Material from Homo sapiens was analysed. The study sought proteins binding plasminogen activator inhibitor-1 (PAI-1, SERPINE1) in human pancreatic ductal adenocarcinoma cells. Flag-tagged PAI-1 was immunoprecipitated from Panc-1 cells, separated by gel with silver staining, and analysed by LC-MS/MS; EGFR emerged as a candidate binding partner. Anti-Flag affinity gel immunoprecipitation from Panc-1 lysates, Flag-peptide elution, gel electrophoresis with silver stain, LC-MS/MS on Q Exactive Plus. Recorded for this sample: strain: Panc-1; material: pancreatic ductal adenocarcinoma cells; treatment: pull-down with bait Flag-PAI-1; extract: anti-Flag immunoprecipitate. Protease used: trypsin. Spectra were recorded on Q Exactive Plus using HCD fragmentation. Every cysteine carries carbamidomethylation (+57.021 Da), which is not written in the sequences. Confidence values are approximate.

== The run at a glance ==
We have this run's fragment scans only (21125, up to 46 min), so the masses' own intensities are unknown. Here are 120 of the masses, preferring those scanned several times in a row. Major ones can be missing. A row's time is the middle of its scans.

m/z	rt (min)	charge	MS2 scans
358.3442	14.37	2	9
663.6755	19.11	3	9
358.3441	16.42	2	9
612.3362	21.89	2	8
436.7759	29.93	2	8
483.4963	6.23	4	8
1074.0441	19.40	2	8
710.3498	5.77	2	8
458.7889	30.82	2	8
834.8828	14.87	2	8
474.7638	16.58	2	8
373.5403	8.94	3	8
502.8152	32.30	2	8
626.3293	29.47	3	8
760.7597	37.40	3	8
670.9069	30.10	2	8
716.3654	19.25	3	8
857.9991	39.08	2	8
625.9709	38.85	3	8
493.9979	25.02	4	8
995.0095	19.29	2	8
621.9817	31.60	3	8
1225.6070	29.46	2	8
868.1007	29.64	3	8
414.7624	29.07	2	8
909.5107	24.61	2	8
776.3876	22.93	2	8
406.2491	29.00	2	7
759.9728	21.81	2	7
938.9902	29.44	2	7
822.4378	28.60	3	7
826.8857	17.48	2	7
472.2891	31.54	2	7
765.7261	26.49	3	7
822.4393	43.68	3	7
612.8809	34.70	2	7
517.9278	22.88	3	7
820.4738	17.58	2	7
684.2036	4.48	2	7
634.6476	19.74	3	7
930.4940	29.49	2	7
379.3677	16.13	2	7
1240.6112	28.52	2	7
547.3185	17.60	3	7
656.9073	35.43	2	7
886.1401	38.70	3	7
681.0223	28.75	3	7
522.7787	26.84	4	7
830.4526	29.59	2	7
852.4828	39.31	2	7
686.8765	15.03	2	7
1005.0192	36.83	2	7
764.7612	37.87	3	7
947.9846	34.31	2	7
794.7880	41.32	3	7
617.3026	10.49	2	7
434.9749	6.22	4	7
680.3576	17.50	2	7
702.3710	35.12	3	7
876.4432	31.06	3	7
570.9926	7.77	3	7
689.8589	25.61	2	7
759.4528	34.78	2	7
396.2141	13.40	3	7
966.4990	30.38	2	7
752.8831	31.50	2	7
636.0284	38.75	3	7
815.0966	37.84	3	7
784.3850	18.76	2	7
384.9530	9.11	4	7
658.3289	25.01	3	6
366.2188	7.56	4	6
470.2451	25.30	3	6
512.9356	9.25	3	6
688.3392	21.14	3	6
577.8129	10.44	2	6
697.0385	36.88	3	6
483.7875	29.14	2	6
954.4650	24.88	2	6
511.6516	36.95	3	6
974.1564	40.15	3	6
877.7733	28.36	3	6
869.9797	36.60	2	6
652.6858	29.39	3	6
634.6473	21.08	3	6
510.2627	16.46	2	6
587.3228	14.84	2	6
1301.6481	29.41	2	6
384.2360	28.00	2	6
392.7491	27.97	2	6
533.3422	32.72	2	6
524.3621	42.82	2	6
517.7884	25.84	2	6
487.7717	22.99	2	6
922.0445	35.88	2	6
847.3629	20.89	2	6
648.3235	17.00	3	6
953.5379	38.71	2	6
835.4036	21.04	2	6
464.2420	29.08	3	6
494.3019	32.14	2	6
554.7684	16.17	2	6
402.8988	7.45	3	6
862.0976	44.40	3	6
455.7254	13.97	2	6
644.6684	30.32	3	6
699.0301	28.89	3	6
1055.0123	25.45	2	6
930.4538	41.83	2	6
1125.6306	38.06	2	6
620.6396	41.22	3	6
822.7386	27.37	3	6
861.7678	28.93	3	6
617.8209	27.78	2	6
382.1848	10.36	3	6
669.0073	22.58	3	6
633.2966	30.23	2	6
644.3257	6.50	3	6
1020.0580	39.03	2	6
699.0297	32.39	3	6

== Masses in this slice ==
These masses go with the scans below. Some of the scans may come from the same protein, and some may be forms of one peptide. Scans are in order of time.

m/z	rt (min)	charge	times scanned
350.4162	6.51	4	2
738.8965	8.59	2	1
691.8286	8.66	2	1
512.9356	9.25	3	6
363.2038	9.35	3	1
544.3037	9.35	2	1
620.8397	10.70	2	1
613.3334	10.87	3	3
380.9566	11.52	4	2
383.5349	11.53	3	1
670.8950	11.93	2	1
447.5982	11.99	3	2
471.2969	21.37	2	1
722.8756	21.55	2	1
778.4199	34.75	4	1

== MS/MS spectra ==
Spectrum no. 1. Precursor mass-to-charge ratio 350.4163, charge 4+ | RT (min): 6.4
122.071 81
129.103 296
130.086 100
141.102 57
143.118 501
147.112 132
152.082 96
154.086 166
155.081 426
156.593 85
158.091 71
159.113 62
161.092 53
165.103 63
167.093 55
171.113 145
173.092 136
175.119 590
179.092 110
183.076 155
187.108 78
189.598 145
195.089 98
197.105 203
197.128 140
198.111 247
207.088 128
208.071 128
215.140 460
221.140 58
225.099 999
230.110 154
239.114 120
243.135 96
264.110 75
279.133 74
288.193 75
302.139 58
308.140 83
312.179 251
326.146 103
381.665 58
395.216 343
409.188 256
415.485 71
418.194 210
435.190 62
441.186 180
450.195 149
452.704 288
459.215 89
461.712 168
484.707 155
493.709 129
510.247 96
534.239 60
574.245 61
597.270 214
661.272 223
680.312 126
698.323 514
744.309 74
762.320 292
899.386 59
Fragment ions: 175.119 [y1 +R]; 312.179 [y2 +H]; 156.593 [y2^2+]; 459.215 [y3 +M[Oxidation]]; 230.110 [y3^2+]; 574.245 [y4 +D]; 661.272 [y5 +S]; 762.320 [y6 +T]; 381.665 [y6^2+]; 899.386 [y7 +H]; 450.195 [y7^2+]; 493.709 [y8^2+ +S]; 243.135 [b2 +LE]; 158.091 [y1-NH3]; 395.216 [y3-CH4SO]; 198.111 [y3-CH4SO^2+]; 510.247 [y4-CH4SO]; 698.323 [y6-CH4SO]; 744.309 [y6-H2O]; 418.194 [y7-CH4SO^2+]; 441.186 [y7-H2O^2+]; 484.707 [y8-H2O^2+]; 534.239 [y9-H2O^2+]; 461.712 [b9-H2O^2+]; 215.140 [a2]; 326.146 [internal SHT]
Possible peptides:
- LEAVSHTSDM[Oxidation]HR [99%]

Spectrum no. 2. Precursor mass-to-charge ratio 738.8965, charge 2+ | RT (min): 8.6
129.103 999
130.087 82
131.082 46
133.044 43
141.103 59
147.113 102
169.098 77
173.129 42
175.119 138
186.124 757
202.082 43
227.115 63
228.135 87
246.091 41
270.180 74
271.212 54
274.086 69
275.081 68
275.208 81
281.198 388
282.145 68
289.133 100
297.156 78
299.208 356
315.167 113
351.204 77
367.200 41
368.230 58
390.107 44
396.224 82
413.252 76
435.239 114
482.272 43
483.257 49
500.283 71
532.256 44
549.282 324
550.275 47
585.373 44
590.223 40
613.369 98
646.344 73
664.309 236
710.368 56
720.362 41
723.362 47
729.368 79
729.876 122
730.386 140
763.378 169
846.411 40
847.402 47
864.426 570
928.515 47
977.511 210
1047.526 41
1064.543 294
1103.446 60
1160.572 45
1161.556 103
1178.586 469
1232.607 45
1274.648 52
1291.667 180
Fragment ions: 147.113 [y1 +K]; 275.208 [y2 +K]; 435.239 [y3 +C]; 549.282 [y4 +N]; 664.309 [y5 +D]; 763.378 [y6 +V]; 864.426 [y7 +T]; 977.511 [y8 +I]; 1064.543 [y9 +S]; 1178.586 [y10 +N]; 1291.667 [y11 +I]; 646.344 [y11^2+]; 186.124 [b2 +GK]; 299.208 [b3 +I]; 413.252 [b4 +N]; 500.283 [b5 +S]; 613.369 [b6 +I]; 928.515 [b9 +TVD]; 129.103 [y1-H2O]; 130.087 [y1-NH3]; 532.256 [y4-NH3]; 846.411 [y7-H2O]; 847.402 [y7-NH3]; 1160.572 [y10-H2O]; 1161.556 [y10-NH3]; 1274.648 [y11-NH3]; 169.098 [b2-NH3]; 281.198 [b3-H2O]; 396.224 [b4-NH3]; 482.272 [b5-H2O]; 483.257 [b5-NH3]; 271.212 [a3]; 585.373 [a6]; 730.386 [parent-NH3^2+]; 202.082 [internal NS]; 228.135 [internal IN]; 275.081 [internal NC]; 289.133 [internal CK]; 297.156 [internal INS-H2O]; 315.167 [internal INS]; 390.107 [internal DNC]; 133.044 [immonium C(cam)]
Possible peptides:
- GKINSITVDNCKK [99%]

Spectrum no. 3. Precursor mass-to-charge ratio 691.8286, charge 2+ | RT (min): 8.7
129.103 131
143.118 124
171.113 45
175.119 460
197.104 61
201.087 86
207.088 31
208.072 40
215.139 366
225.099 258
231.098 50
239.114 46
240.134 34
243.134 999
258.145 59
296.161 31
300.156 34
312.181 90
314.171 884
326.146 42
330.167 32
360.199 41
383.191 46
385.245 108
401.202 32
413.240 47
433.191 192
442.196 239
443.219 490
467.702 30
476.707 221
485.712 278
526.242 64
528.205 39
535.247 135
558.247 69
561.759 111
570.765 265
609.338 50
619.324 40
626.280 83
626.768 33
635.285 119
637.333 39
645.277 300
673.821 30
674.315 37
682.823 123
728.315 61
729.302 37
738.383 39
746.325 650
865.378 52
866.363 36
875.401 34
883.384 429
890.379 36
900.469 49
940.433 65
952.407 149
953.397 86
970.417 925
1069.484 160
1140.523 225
Compared with scan 1, this peptide measures about 15.99 Da lighter. Recurring here: scan 1's b2, y1 and y2. Moved by the same mass: scan 1's y3 to 443.219, y4 to 558.247, y5 to 645.277, y6 to 746.325, y7 to 883.384.
Fragment ions: 175.119 [y1 +R]; 312.181 [y2 +H]; 443.219 [y3 +M]; 558.247 [y4 +D]; 645.277 [y5 +S]; 746.325 [y6 +T]; 883.384 [y7 +H]; 442.196 [y7^2+]; 970.417 [y8 +S]; 485.712 [y8^2+]; 1069.484 [y9 +V]; 535.247 [y9^2+]; 1140.523 [y10 +A]; 570.765 [y10^2+]; 635.285 [y11^2+ +E]; 243.134 [b2 +LE]; 314.171 [b3 +A]; 413.240 [b4 +V]; 637.333 [b6 +SH]; 738.383 [b7 +T]; 940.433 [b9 +SD]; 728.315 [y6-H2O]; 729.302 [y6-NH3]; 865.378 [y7-H2O]; 866.363 [y7-NH3]; 433.191 [y7-H2O^2+]; 952.407 [y8-H2O]; 953.397 [y8-NH3]; 476.707 [y8-H2O^2+]; 526.242 [y9-H2O^2+]; 561.759 [y10-H2O^2+]; 626.280 [y11-H2O^2+]; 626.768 [y11-NH3^2+]; 296.161 [b3-H2O]; 619.324 [b6-H2O]; 215.139 [a2]; 385.245 [a4]; 609.338 [a6]; 682.823 [parent-H2O^2+]; 143.118 [internal AV-CO]; 171.113 [internal AV]; 197.104 [internal SH-CO]; 201.087 [internal EA]; 207.088 [internal SH-H2O]; 225.099 [internal SH]; 239.114 [internal HT]; 240.134 [internal AVS-H2O]; 258.145 [internal AVS]; 300.156 [internal EAV]; 326.146 [internal SHT]
Possible peptides:
- LEAVSHTSDMHR [99%]

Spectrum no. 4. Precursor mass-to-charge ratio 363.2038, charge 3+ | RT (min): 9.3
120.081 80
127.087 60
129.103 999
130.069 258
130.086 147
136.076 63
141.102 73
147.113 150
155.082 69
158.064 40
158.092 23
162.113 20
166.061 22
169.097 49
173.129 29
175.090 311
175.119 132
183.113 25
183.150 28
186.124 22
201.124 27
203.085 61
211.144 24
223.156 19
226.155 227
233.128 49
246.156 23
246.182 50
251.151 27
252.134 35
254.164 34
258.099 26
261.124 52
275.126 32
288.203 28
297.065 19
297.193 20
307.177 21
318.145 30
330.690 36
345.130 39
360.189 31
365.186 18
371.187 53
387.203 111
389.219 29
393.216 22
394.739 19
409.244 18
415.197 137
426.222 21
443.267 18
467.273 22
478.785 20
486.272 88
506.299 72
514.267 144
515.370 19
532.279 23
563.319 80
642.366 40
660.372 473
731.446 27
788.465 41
Fragment ions: 147.113 [y1 +K]; 246.182 [y2 +V]; 409.244 [y3 +Y]; 506.299 [y4 +P]; 563.319 [y5 +G]; 660.372 [y6 +P]; 330.690 [y6^2+]; 788.465 [y7 +K]; 394.739 [y7^2+]; 443.267 [y8^2+ +P]; 478.785 [y9^2+ +A]; 203.085 [b2 +MA]; 129.103 [y1-H2O]; 130.086 [y1-NH3]; 175.090 [a2]; 252.134 [internal PGP]; 297.193 [internal APK]; 318.145 [internal GPY]; 415.197 [internal PGPY]; 514.267 [internal PGPYV]; 136.076 [immonium Y]
Possible peptides:
- MAPKPGPYVK [99%]

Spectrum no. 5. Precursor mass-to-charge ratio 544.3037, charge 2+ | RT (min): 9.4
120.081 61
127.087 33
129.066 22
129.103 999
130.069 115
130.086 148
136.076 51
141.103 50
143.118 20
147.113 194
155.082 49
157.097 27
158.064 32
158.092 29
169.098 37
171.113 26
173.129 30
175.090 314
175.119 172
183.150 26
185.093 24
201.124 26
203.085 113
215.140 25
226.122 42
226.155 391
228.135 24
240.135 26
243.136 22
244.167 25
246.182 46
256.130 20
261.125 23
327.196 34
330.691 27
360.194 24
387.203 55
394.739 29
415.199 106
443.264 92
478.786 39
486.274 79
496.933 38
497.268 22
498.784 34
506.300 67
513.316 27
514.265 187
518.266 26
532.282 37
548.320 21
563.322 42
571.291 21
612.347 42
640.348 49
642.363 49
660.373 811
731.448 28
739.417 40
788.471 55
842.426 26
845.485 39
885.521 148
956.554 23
The same neutral mass as scan 4, at another charge and at about the same time. The peaks in common include scan 4's y4, y5, y6, y6^2+, y7, y7^2+, y8^2+ and y9^2+.
Fragment ions: 147.113 [y1 +K]; 246.182 [y2 +V]; 506.300 [y4 +PY]; 563.322 [y5 +G]; 660.373 [y6 +P]; 330.691 [y6^2+]; 788.471 [y7 +K]; 394.739 [y7^2+]; 885.521 [y8 +P]; 443.264 [y8^2+]; 956.554 [y9 +A]; 478.786 [y9^2+]; 203.085 [b2 +MA]; 842.426 [b8]; 129.103 [y1-H2O]; 130.086 [y1-NH3]; 175.090 [a2]; 127.087 [internal PG-CO]; 141.103 [internal AP-CO]; 155.082 [internal PG]; 169.098 [internal AP]; 226.155 [internal PK]; 261.125 [internal PY]; 360.194 [internal PYV]; 415.199 [internal PGPY]; 514.265 [internal PGPYV]; 640.348 [internal PKPGPY]; 136.076 [immonium Y]
Possible peptides:
- MAPKPGPYVK [99%]

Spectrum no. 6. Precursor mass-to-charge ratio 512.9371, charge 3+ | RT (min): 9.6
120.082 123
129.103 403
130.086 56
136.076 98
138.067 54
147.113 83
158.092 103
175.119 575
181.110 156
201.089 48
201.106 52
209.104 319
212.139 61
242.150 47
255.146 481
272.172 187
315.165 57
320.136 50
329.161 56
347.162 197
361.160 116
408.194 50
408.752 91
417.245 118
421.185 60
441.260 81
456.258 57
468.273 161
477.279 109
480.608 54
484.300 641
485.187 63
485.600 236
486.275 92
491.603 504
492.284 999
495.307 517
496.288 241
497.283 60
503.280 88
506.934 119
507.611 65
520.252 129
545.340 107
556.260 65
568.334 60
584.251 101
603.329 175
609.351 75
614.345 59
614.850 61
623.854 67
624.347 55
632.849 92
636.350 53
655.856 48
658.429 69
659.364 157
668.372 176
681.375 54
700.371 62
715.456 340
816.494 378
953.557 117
Fragment ions: 175.119 [y1 +R]; 417.245 [y3 +LE]; 545.340 [y4 +K]; 658.429 [y5 +L]; 715.456 [y6 +G]; 816.494 [y7 +T]; 408.752 [y7^2+]; 953.557 [y8 +H]; 477.279 [y8^2+]; 700.371 [y12^2+]; 209.104 [b2 +HA]; 485.187 [b4 +EM[Oxidation]]; 584.251 [b5 +V]; 361.160 [b6^2+ +H]; 158.092 [y1-NH3]; 468.273 [y8-H2O^2+]; 655.856 [y11-H2O^2+]; 668.372 [y12-CH4SO^2+]; 320.136 [b3-H2O]; 421.185 [b4-CH4SO]; 520.252 [b5-CH4SO]; 181.110 [a2]; 556.260 [a5]; 491.603 [parent-CH4SO^3+]; 506.934 [parent-H2O^3+]
Possible peptides:
- HAEM[Oxidation]VHTGLKLER [99%]

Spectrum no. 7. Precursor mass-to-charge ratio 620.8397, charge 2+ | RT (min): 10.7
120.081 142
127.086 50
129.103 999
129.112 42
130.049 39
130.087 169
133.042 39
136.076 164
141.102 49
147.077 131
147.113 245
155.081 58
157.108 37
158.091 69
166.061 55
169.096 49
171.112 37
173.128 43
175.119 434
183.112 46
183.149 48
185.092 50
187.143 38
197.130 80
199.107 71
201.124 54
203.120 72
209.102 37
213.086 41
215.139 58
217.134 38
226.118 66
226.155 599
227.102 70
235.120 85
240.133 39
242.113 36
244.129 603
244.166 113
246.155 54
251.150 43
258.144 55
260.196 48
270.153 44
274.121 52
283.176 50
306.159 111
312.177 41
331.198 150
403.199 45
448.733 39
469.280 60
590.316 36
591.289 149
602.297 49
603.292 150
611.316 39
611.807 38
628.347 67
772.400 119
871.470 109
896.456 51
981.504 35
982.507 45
Fragment ions: 147.077 [y1 +Q]; 244.129 [y2 +P]; 469.280 [y4 +PK]; 871.470 [y8]; 242.113 [b3 +SGP]; 772.400 [b8]; 130.049 [y1-NH3]; 226.118 [y2-H2O]; 227.102 [y2-NH3]; 120.081 [immonium F]
Possible peptides:
- SGPKPFSAPKPQ [60%]
- other [40%]

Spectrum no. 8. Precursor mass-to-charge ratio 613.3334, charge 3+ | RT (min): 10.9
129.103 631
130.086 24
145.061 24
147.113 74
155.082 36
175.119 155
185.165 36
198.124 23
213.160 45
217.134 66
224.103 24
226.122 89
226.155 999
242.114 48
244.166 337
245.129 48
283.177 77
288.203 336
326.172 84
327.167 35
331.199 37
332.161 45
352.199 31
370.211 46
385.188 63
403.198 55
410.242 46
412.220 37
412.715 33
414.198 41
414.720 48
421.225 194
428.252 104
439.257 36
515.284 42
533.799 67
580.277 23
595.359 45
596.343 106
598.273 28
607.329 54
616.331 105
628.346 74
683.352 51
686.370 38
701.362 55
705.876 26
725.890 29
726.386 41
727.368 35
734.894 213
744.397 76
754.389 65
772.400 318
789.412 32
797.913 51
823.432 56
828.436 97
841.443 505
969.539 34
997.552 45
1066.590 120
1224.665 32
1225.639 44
Fragment ions: 147.113 [y1 +K]; 244.166 [y2 +P]; 331.199 [y3 +S]; 428.252 [y4 +P]; 515.284 [y5 +S]; 616.331 [y6 +T]; 744.397 [y7 +Q]; 841.443 [y8 +P]; 421.225 [y8^2+]; 969.539 [y9 +K]; 1066.590 [y10 +P]; 533.799 [y10^2+]; 1224.665 [y12 +SA]; 686.370 [y13^2+ +F]; 734.894 [y14^2+ +P]; 145.061 [b2 +SG]; 242.114 [b3 +P]; 370.211 [b4 +K]; 701.362 [b7 +PFS]; 772.400 [b8 +A]; 997.552 [b10 +PK]; 705.876 [b14^2+]; 797.913 [b16^2+ +PS]; 129.103 [y1-H2O]; 130.086 [y1-NH3]; 226.155 [y2-H2O]; 410.242 [y4-H2O]; 726.386 [y7-H2O]; 727.368 [y7-NH3]; 823.432 [y8-H2O]; 412.220 [y8-H2O^2+]; 412.715 [y8-NH3^2+]; 725.890 [y14-H2O^2+]; 224.103 [b3-H2O]; 352.199 [b4-H2O]; 683.352 [b7-H2O]; 607.329 [parent-H2O^3+]; 155.082 [internal GP]; 217.134 [internal PF-CO]; 245.129 [internal PF]; 283.177 [internal GPK]; 327.167 [internal PQT]; 332.161 [internal PFS]; 403.198 [internal PFSA]; 414.198 [internal PQTS]; 628.346 [internal PKPFSA]
Possible peptides:
- SGPKPFSAPKPQTSPSPK [99%]

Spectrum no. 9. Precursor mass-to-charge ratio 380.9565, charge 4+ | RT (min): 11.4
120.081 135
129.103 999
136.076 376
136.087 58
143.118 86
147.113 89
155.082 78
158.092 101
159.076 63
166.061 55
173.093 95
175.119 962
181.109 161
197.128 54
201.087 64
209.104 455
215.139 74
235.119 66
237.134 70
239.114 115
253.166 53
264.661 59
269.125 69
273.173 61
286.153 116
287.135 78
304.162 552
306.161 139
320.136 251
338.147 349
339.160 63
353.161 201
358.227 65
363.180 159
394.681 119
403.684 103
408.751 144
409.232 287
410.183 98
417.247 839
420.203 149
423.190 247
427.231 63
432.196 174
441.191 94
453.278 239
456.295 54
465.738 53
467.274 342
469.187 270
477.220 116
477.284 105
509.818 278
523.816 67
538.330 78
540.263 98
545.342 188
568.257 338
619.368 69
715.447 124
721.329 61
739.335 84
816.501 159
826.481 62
Against scan 6, the neutral mass is about 15.99 Da lighter. Shared peaks include scan 6's b2, y1, y3, y4, y6, y7, y7^2+ and y8^2+. Shifted by that mass, divided by the ion's charge: scan 6's b4 to 469.187, b5 to 568.257, b6^2+ to 353.161.
Fragment ions: 175.119 [y1 +R]; 304.162 [y2 +E]; 417.247 [y3 +L]; 545.342 [y4 +K]; 273.173 [y4^2+]; 715.447 [y6 +GL]; 358.227 [y6^2+]; 816.501 [y7 +T]; 408.751 [y7^2+]; 477.284 [y8^2+ +H]; 209.104 [b2 +HA]; 338.147 [b3 +E]; 469.187 [b4 +M]; 568.257 [b5 +V]; 353.161 [b6^2+ +H]; 403.684 [b7^2+ +T]; 432.196 [b8^2+ +G]; 158.092 [y1-NH3]; 286.153 [y2-H2O]; 287.135 [y2-NH3]; 264.661 [y4-NH3^2+]; 320.136 [b3-H2O]; 394.681 [b7-H2O^2+]; 423.190 [b8-H2O^2+]; 181.109 [a2]; 441.191 [a4]; 540.263 [a5]; 159.076 [internal TG]; 173.093 [internal AE-CO]; 201.087 [internal AE]; 237.134 [internal VH]; 239.114 [internal HT]
Possible peptides:
- HAEMVHTGLKLER [99%]

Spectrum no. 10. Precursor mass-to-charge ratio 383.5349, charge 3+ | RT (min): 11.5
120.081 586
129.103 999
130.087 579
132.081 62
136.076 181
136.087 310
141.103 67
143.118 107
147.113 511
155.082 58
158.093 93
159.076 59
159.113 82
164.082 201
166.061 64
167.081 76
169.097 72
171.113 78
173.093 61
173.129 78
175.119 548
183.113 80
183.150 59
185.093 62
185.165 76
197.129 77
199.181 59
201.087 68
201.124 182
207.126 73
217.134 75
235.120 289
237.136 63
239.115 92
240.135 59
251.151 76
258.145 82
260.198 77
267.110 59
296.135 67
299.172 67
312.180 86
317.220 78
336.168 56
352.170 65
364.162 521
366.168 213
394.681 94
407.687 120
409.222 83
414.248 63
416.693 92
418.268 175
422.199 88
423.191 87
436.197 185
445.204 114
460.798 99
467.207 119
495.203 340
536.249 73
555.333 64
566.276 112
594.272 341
Fragment ions: 147.113 [y1 +K]; 260.198 [y2 +L]; 317.220 [y3 +G]; 159.113 [y3^2+]; 418.268 [y4 +T]; 164.082 [b1 +[Delta:H(2)C(2)]-H]; 235.120 [b2 +A]; 364.162 [b3 +E]; 495.203 [b4 +M]; 594.272 [b5 +V]; 366.168 [b6^2+ +H]; 416.693 [b7^2+ +T]; 445.204 [b8^2+ +G]; 129.103 [y1-H2O]; 130.087 [y1-NH3]; 201.124 [y4-NH3^2+]; 407.687 [b7-H2O^2+]; 436.197 [b8-H2O^2+]; 136.087 [a1]; 207.126 [a2]; 336.168 [a3]; 467.207 [a4]; 566.276 [a5]; 143.118 [internal GL-CO]; 159.076 [internal TG]; 171.113 [internal GL]; 173.093 [internal AE-CO]; 201.087 [internal AE]; 237.136 [internal VH]; 239.115 [internal HT]; 296.135 [internal HTG]; 409.222 [internal HTGL]
Possible peptides:
- [Delta:H(2)C(2)]-HAEMVHTGLK [85%]
- other [15%]

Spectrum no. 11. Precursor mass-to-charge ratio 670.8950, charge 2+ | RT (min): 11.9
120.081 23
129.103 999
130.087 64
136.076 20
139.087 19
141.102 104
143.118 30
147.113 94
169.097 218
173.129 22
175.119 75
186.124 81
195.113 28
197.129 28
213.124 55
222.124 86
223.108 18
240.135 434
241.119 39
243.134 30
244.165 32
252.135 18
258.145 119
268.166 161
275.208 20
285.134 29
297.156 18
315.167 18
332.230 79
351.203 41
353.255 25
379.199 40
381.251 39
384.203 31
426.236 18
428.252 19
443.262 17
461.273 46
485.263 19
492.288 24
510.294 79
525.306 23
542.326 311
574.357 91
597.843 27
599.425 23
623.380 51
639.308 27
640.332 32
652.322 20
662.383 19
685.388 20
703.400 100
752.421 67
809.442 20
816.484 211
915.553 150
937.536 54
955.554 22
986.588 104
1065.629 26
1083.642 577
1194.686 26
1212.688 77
Fragment ions: 147.113 [y1 +K]; 275.208 [y2 +K]; 332.230 [y3 +G]; 461.273 [y4 +E]; 574.357 [y5 +L]; 703.400 [y6 +E]; 816.484 [y7 +L]; 915.553 [y8 +V]; 986.588 [y9 +A]; 1083.642 [y10 +P]; 542.326 [y10^2+]; 1212.688 [y11 +E]; 258.145 [b2 +KE]; 426.236 [b4 +PA]; 525.306 [b5 +V]; 1194.686 [b11]; 597.843 [b11^2+]; 129.103 [y1-H2O]; 130.087 [y1-NH3]; 443.262 [y4-H2O]; 685.388 [y6-H2O]; 1065.629 [y10-H2O]; 240.135 [b2-H2O]; 241.119 [b2-NH3]; 662.383 [parent-NH3^2+]; 141.102 [internal PA-CO]; 169.097 [internal PA]; 186.124 [internal GK]; 243.134 [internal LE]; 268.166 [internal PAV]; 297.156 [internal EGK-H2O]; 315.167 [internal EGK]; 381.251 [internal PAVL]; 428.252 [internal LEGK]; 485.263 [internal LELE]; 510.294 [internal PAVLE]; 623.380 [internal PAVLEL]
Possible peptides:
- KEPAVLELEGKK [99%]

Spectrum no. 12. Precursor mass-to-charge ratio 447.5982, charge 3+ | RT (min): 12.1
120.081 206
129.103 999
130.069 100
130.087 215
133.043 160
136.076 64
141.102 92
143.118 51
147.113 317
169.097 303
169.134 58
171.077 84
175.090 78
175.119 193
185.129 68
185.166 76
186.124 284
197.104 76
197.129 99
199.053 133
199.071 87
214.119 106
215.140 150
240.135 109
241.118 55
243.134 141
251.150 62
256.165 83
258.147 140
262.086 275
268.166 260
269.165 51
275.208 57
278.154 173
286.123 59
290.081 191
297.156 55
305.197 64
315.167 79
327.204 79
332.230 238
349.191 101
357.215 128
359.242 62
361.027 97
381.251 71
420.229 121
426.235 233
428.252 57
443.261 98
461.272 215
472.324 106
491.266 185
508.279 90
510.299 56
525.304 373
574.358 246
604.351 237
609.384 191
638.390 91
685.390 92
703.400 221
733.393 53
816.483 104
Same neutral mass as scan 11, in a different charge state and at about the same time. Recurring here: scan 11's b5, y1, y2, y3, y4, y5, y6 and y7.
Fragment ions: 147.113 [y1 +K]; 275.208 [y2 +K]; 332.230 [y3 +G]; 461.272 [y4 +E]; 574.358 [y5 +L]; 703.400 [y6 +E]; 816.483 [y7 +L]; 258.147 [b2 +KE]; 426.235 [b4 +PA]; 525.304 [b5 +V]; 638.390 [b6 +L]; 129.103 [y1-H2O]; 130.087 [y1-NH3]; 443.261 [y4-H2O]; 685.390 [y6-H2O]; 240.135 [b2-H2O]; 241.118 [b2-NH3]; 169.097 [b3-H2O^2+]; 508.279 [b5-NH3]; 327.204 [a3]; 268.166 [internal PAV]; 297.156 [internal EGK-H2O]; 315.167 [internal EGK]; 381.251 [internal PAVL]; 428.252 [internal LEGK]
Possible peptides:
- KEPAVLELEGKK [99%]

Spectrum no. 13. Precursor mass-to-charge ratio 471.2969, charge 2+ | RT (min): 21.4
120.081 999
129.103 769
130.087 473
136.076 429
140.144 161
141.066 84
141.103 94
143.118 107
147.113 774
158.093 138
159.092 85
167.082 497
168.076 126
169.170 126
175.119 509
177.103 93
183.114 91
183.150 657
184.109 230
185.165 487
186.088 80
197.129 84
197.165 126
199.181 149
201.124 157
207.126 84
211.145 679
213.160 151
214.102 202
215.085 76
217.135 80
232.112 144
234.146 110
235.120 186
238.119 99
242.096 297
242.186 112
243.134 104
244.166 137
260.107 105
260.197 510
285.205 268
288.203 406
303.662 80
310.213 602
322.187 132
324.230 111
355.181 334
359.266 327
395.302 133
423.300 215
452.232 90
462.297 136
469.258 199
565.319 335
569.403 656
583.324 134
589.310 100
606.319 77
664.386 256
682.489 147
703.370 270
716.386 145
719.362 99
Fragment ions: 147.113 [y1 +K]; 260.197 [y2 +L]; 359.266 [y3 +V]; 569.403 [y5 +PI]; 285.205 [y5^2+]; 682.489 [y6 +L]; 260.107 [b2 +QM]; 583.324 [b5 +LPI]; 129.103 [y1-H2O]; 130.087 [y1-NH3]; 242.186 [y2-H2O]; 242.096 [b2-H2O]; 355.181 [b3-H2O]; 452.232 [b4-H2O]; 565.319 [b5-H2O]; 664.386 [b6-H2O]; 232.112 [a2]; 462.297 [parent-H2O^2+]; 310.213 [internal PIV]; 324.230 [internal LPI]; 423.300 [internal LPIV]
Possible peptides:
- QMLPIVLK [99%]

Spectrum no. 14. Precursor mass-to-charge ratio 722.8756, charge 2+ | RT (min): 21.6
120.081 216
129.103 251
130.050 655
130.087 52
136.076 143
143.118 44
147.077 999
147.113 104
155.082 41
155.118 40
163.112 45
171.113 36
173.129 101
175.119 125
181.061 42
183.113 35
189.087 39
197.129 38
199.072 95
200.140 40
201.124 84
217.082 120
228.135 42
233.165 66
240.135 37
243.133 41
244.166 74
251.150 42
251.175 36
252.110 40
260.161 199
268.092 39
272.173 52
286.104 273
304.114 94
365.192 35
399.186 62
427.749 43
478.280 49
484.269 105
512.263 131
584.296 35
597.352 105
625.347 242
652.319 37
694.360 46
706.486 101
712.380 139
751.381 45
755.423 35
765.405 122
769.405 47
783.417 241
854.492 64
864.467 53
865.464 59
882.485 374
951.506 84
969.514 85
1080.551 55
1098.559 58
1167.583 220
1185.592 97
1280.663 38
Fragment ions: 147.077 [y1 +Q]; 260.161 [y2 +I]; 512.263 [b4]; 625.347 [b5 +L]; 712.380 [b6 +S]; 783.417 [b7 +A]; 882.485 [b8 +V]; 969.514 [b9 +S]; 1098.559 [b10 +E]; 1185.592 [b11 +S]; 130.050 [y1-NH3]; 243.133 [y2-NH3]; 765.405 [b7-H2O]; 864.467 [b8-H2O]; 865.464 [b8-NH3]; 951.506 [b9-H2O]; 1080.551 [b10-H2O]; 1167.583 [b11-H2O]; 584.296 [b11-H2O^2+]; 1280.663 [b12-H2O]; 233.165 [a2]; 484.269 [a4]; 597.352 [a5]; 755.423 [a7]; 854.492 [a8]; 143.118 [internal AV-CO]; 171.113 [internal AV]; 173.129 [internal LS-CO]; 183.113 [internal LS-H2O]; 189.087 [internal SE-CO]; 199.072 [internal SE-H2O]; 201.124 [internal LS]; 217.082 [internal SE]; 251.150 [internal HL]; 252.110 [internal NH]; 286.104 [internal SES-H2O]; 304.114 [internal SES]; 365.192 [internal NHL]; 120.081 [immonium F]
Possible peptides:
- LFNHLSAVSESIQ [99%]

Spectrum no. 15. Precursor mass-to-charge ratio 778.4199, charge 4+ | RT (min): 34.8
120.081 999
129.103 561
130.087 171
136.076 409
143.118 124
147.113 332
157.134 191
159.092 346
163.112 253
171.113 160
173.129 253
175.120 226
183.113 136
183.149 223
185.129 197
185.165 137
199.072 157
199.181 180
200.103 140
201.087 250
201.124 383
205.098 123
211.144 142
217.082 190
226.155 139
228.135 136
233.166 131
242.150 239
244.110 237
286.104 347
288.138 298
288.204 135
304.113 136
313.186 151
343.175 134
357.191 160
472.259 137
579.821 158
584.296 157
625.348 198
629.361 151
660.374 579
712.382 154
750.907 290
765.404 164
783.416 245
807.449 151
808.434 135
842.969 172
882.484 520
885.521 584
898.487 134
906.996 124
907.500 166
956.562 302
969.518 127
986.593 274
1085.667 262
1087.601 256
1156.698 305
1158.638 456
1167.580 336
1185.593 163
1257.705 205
Relative to scan 14, the neutral mass is about 1665.91 Da heavier. Recurring here: that scan's b5, b6, b7, b8, b9 and b11.
Fragment ions: 147.113 [y1 +K]; 660.374 [y6]; 885.521 [y8 +PK]; 956.562 [y9 +A]; 1087.601 [y10 +M]; 1158.638 [y11 +A]; 579.821 [y11^2+]; 1257.705 [y12 +V]; 629.361 [y12^2+]; 750.907 [y14^2+ +GW]; 807.449 [y15^2+ +L]; 842.969 [y16^2+ +A]; 906.996 [y17^2+ +Q]; 625.348 [b5]; 712.382 [b6 +S]; 783.416 [b7 +A]; 882.484 [b8 +V]; 969.518 [b9 +S]; 1185.593 [b11 +ES]; 129.103 [y1-H2O]; 130.087 [y1-NH3]; 898.487 [y17-NH3^2+]; 357.191 [b3-H2O]; 765.404 [b7-H2O]; 1167.580 [b11-H2O]; 584.296 [b11-H2O^2+]; 233.166 [a2]; 143.118 [internal AV-CO]; 157.134 [internal AL-CO]; 171.113 [internal AV]; 173.129 [internal LS-CO]; 183.113 [internal LS-H2O]; 185.129 [internal AL]; 199.072 [internal SE-H2O]; 200.103 [internal QA]; 201.124 [internal LS]; 217.082 [internal SE]; 226.155 [internal PK]; 242.150 [internal IQ]; 244.110 [internal GW]; 286.104 [internal SES-H2O]; 304.113 [internal SES]; 313.186 [internal IQA]; 343.175 [internal GWV]; 120.081 [immonium F]; 136.076 [immonium Y]; 159.092 [immonium W]; 907.500 [y17^2+ 13C]
Possible peptides:
- LFNHLSAVSESIQALGWVAMAPKPGPYVK [99%]

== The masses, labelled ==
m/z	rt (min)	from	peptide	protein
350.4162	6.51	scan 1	LEAVSHTSDM[Oxidation]HR	CAP1
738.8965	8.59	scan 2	GKINSITVDNCKK	CAP1
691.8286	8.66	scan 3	LEAVSHTSDMHR	CAP1
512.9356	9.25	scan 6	HAEM[Oxidation]VHTGLKLER	CAP1
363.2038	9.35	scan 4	MAPKPGPYVK	CAP1
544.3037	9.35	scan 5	MAPKPGPYVK	CAP1
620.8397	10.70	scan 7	SGPKPFSAPKPQ (uncertain)	CAP1, if the peptide is right
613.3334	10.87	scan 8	SGPKPFSAPKPQTSPSPK	CAP1
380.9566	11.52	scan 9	HAEMVHTGLKLER	CAP1
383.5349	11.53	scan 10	[Delta:H(2)C(2)]-HAEMVHTGLK	CAP1
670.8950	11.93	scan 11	KEPAVLELEGKK	CAP1
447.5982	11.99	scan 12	KEPAVLELEGKK	CAP1
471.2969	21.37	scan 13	QMLPIVLK	PPP2R1B
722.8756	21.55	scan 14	LFNHLSAVSESIQ	CAP1
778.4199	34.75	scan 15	LFNHLSAVSESIQALGWVAMAPKPGPYVK	CAP1

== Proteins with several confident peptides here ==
- Scans 1, 2, 3, 4, 5, 6, 8, 9, 10, 11, 12, 14 and 15: 9 peptides of Adenylyl cyclase-associated protein 1 (CAP1, Q01518). These scans cover residues 18-29, 72-84, 127-155, 295-312, 317-328 and 365-377 of its 475 residues. Scan 7 may belong here too.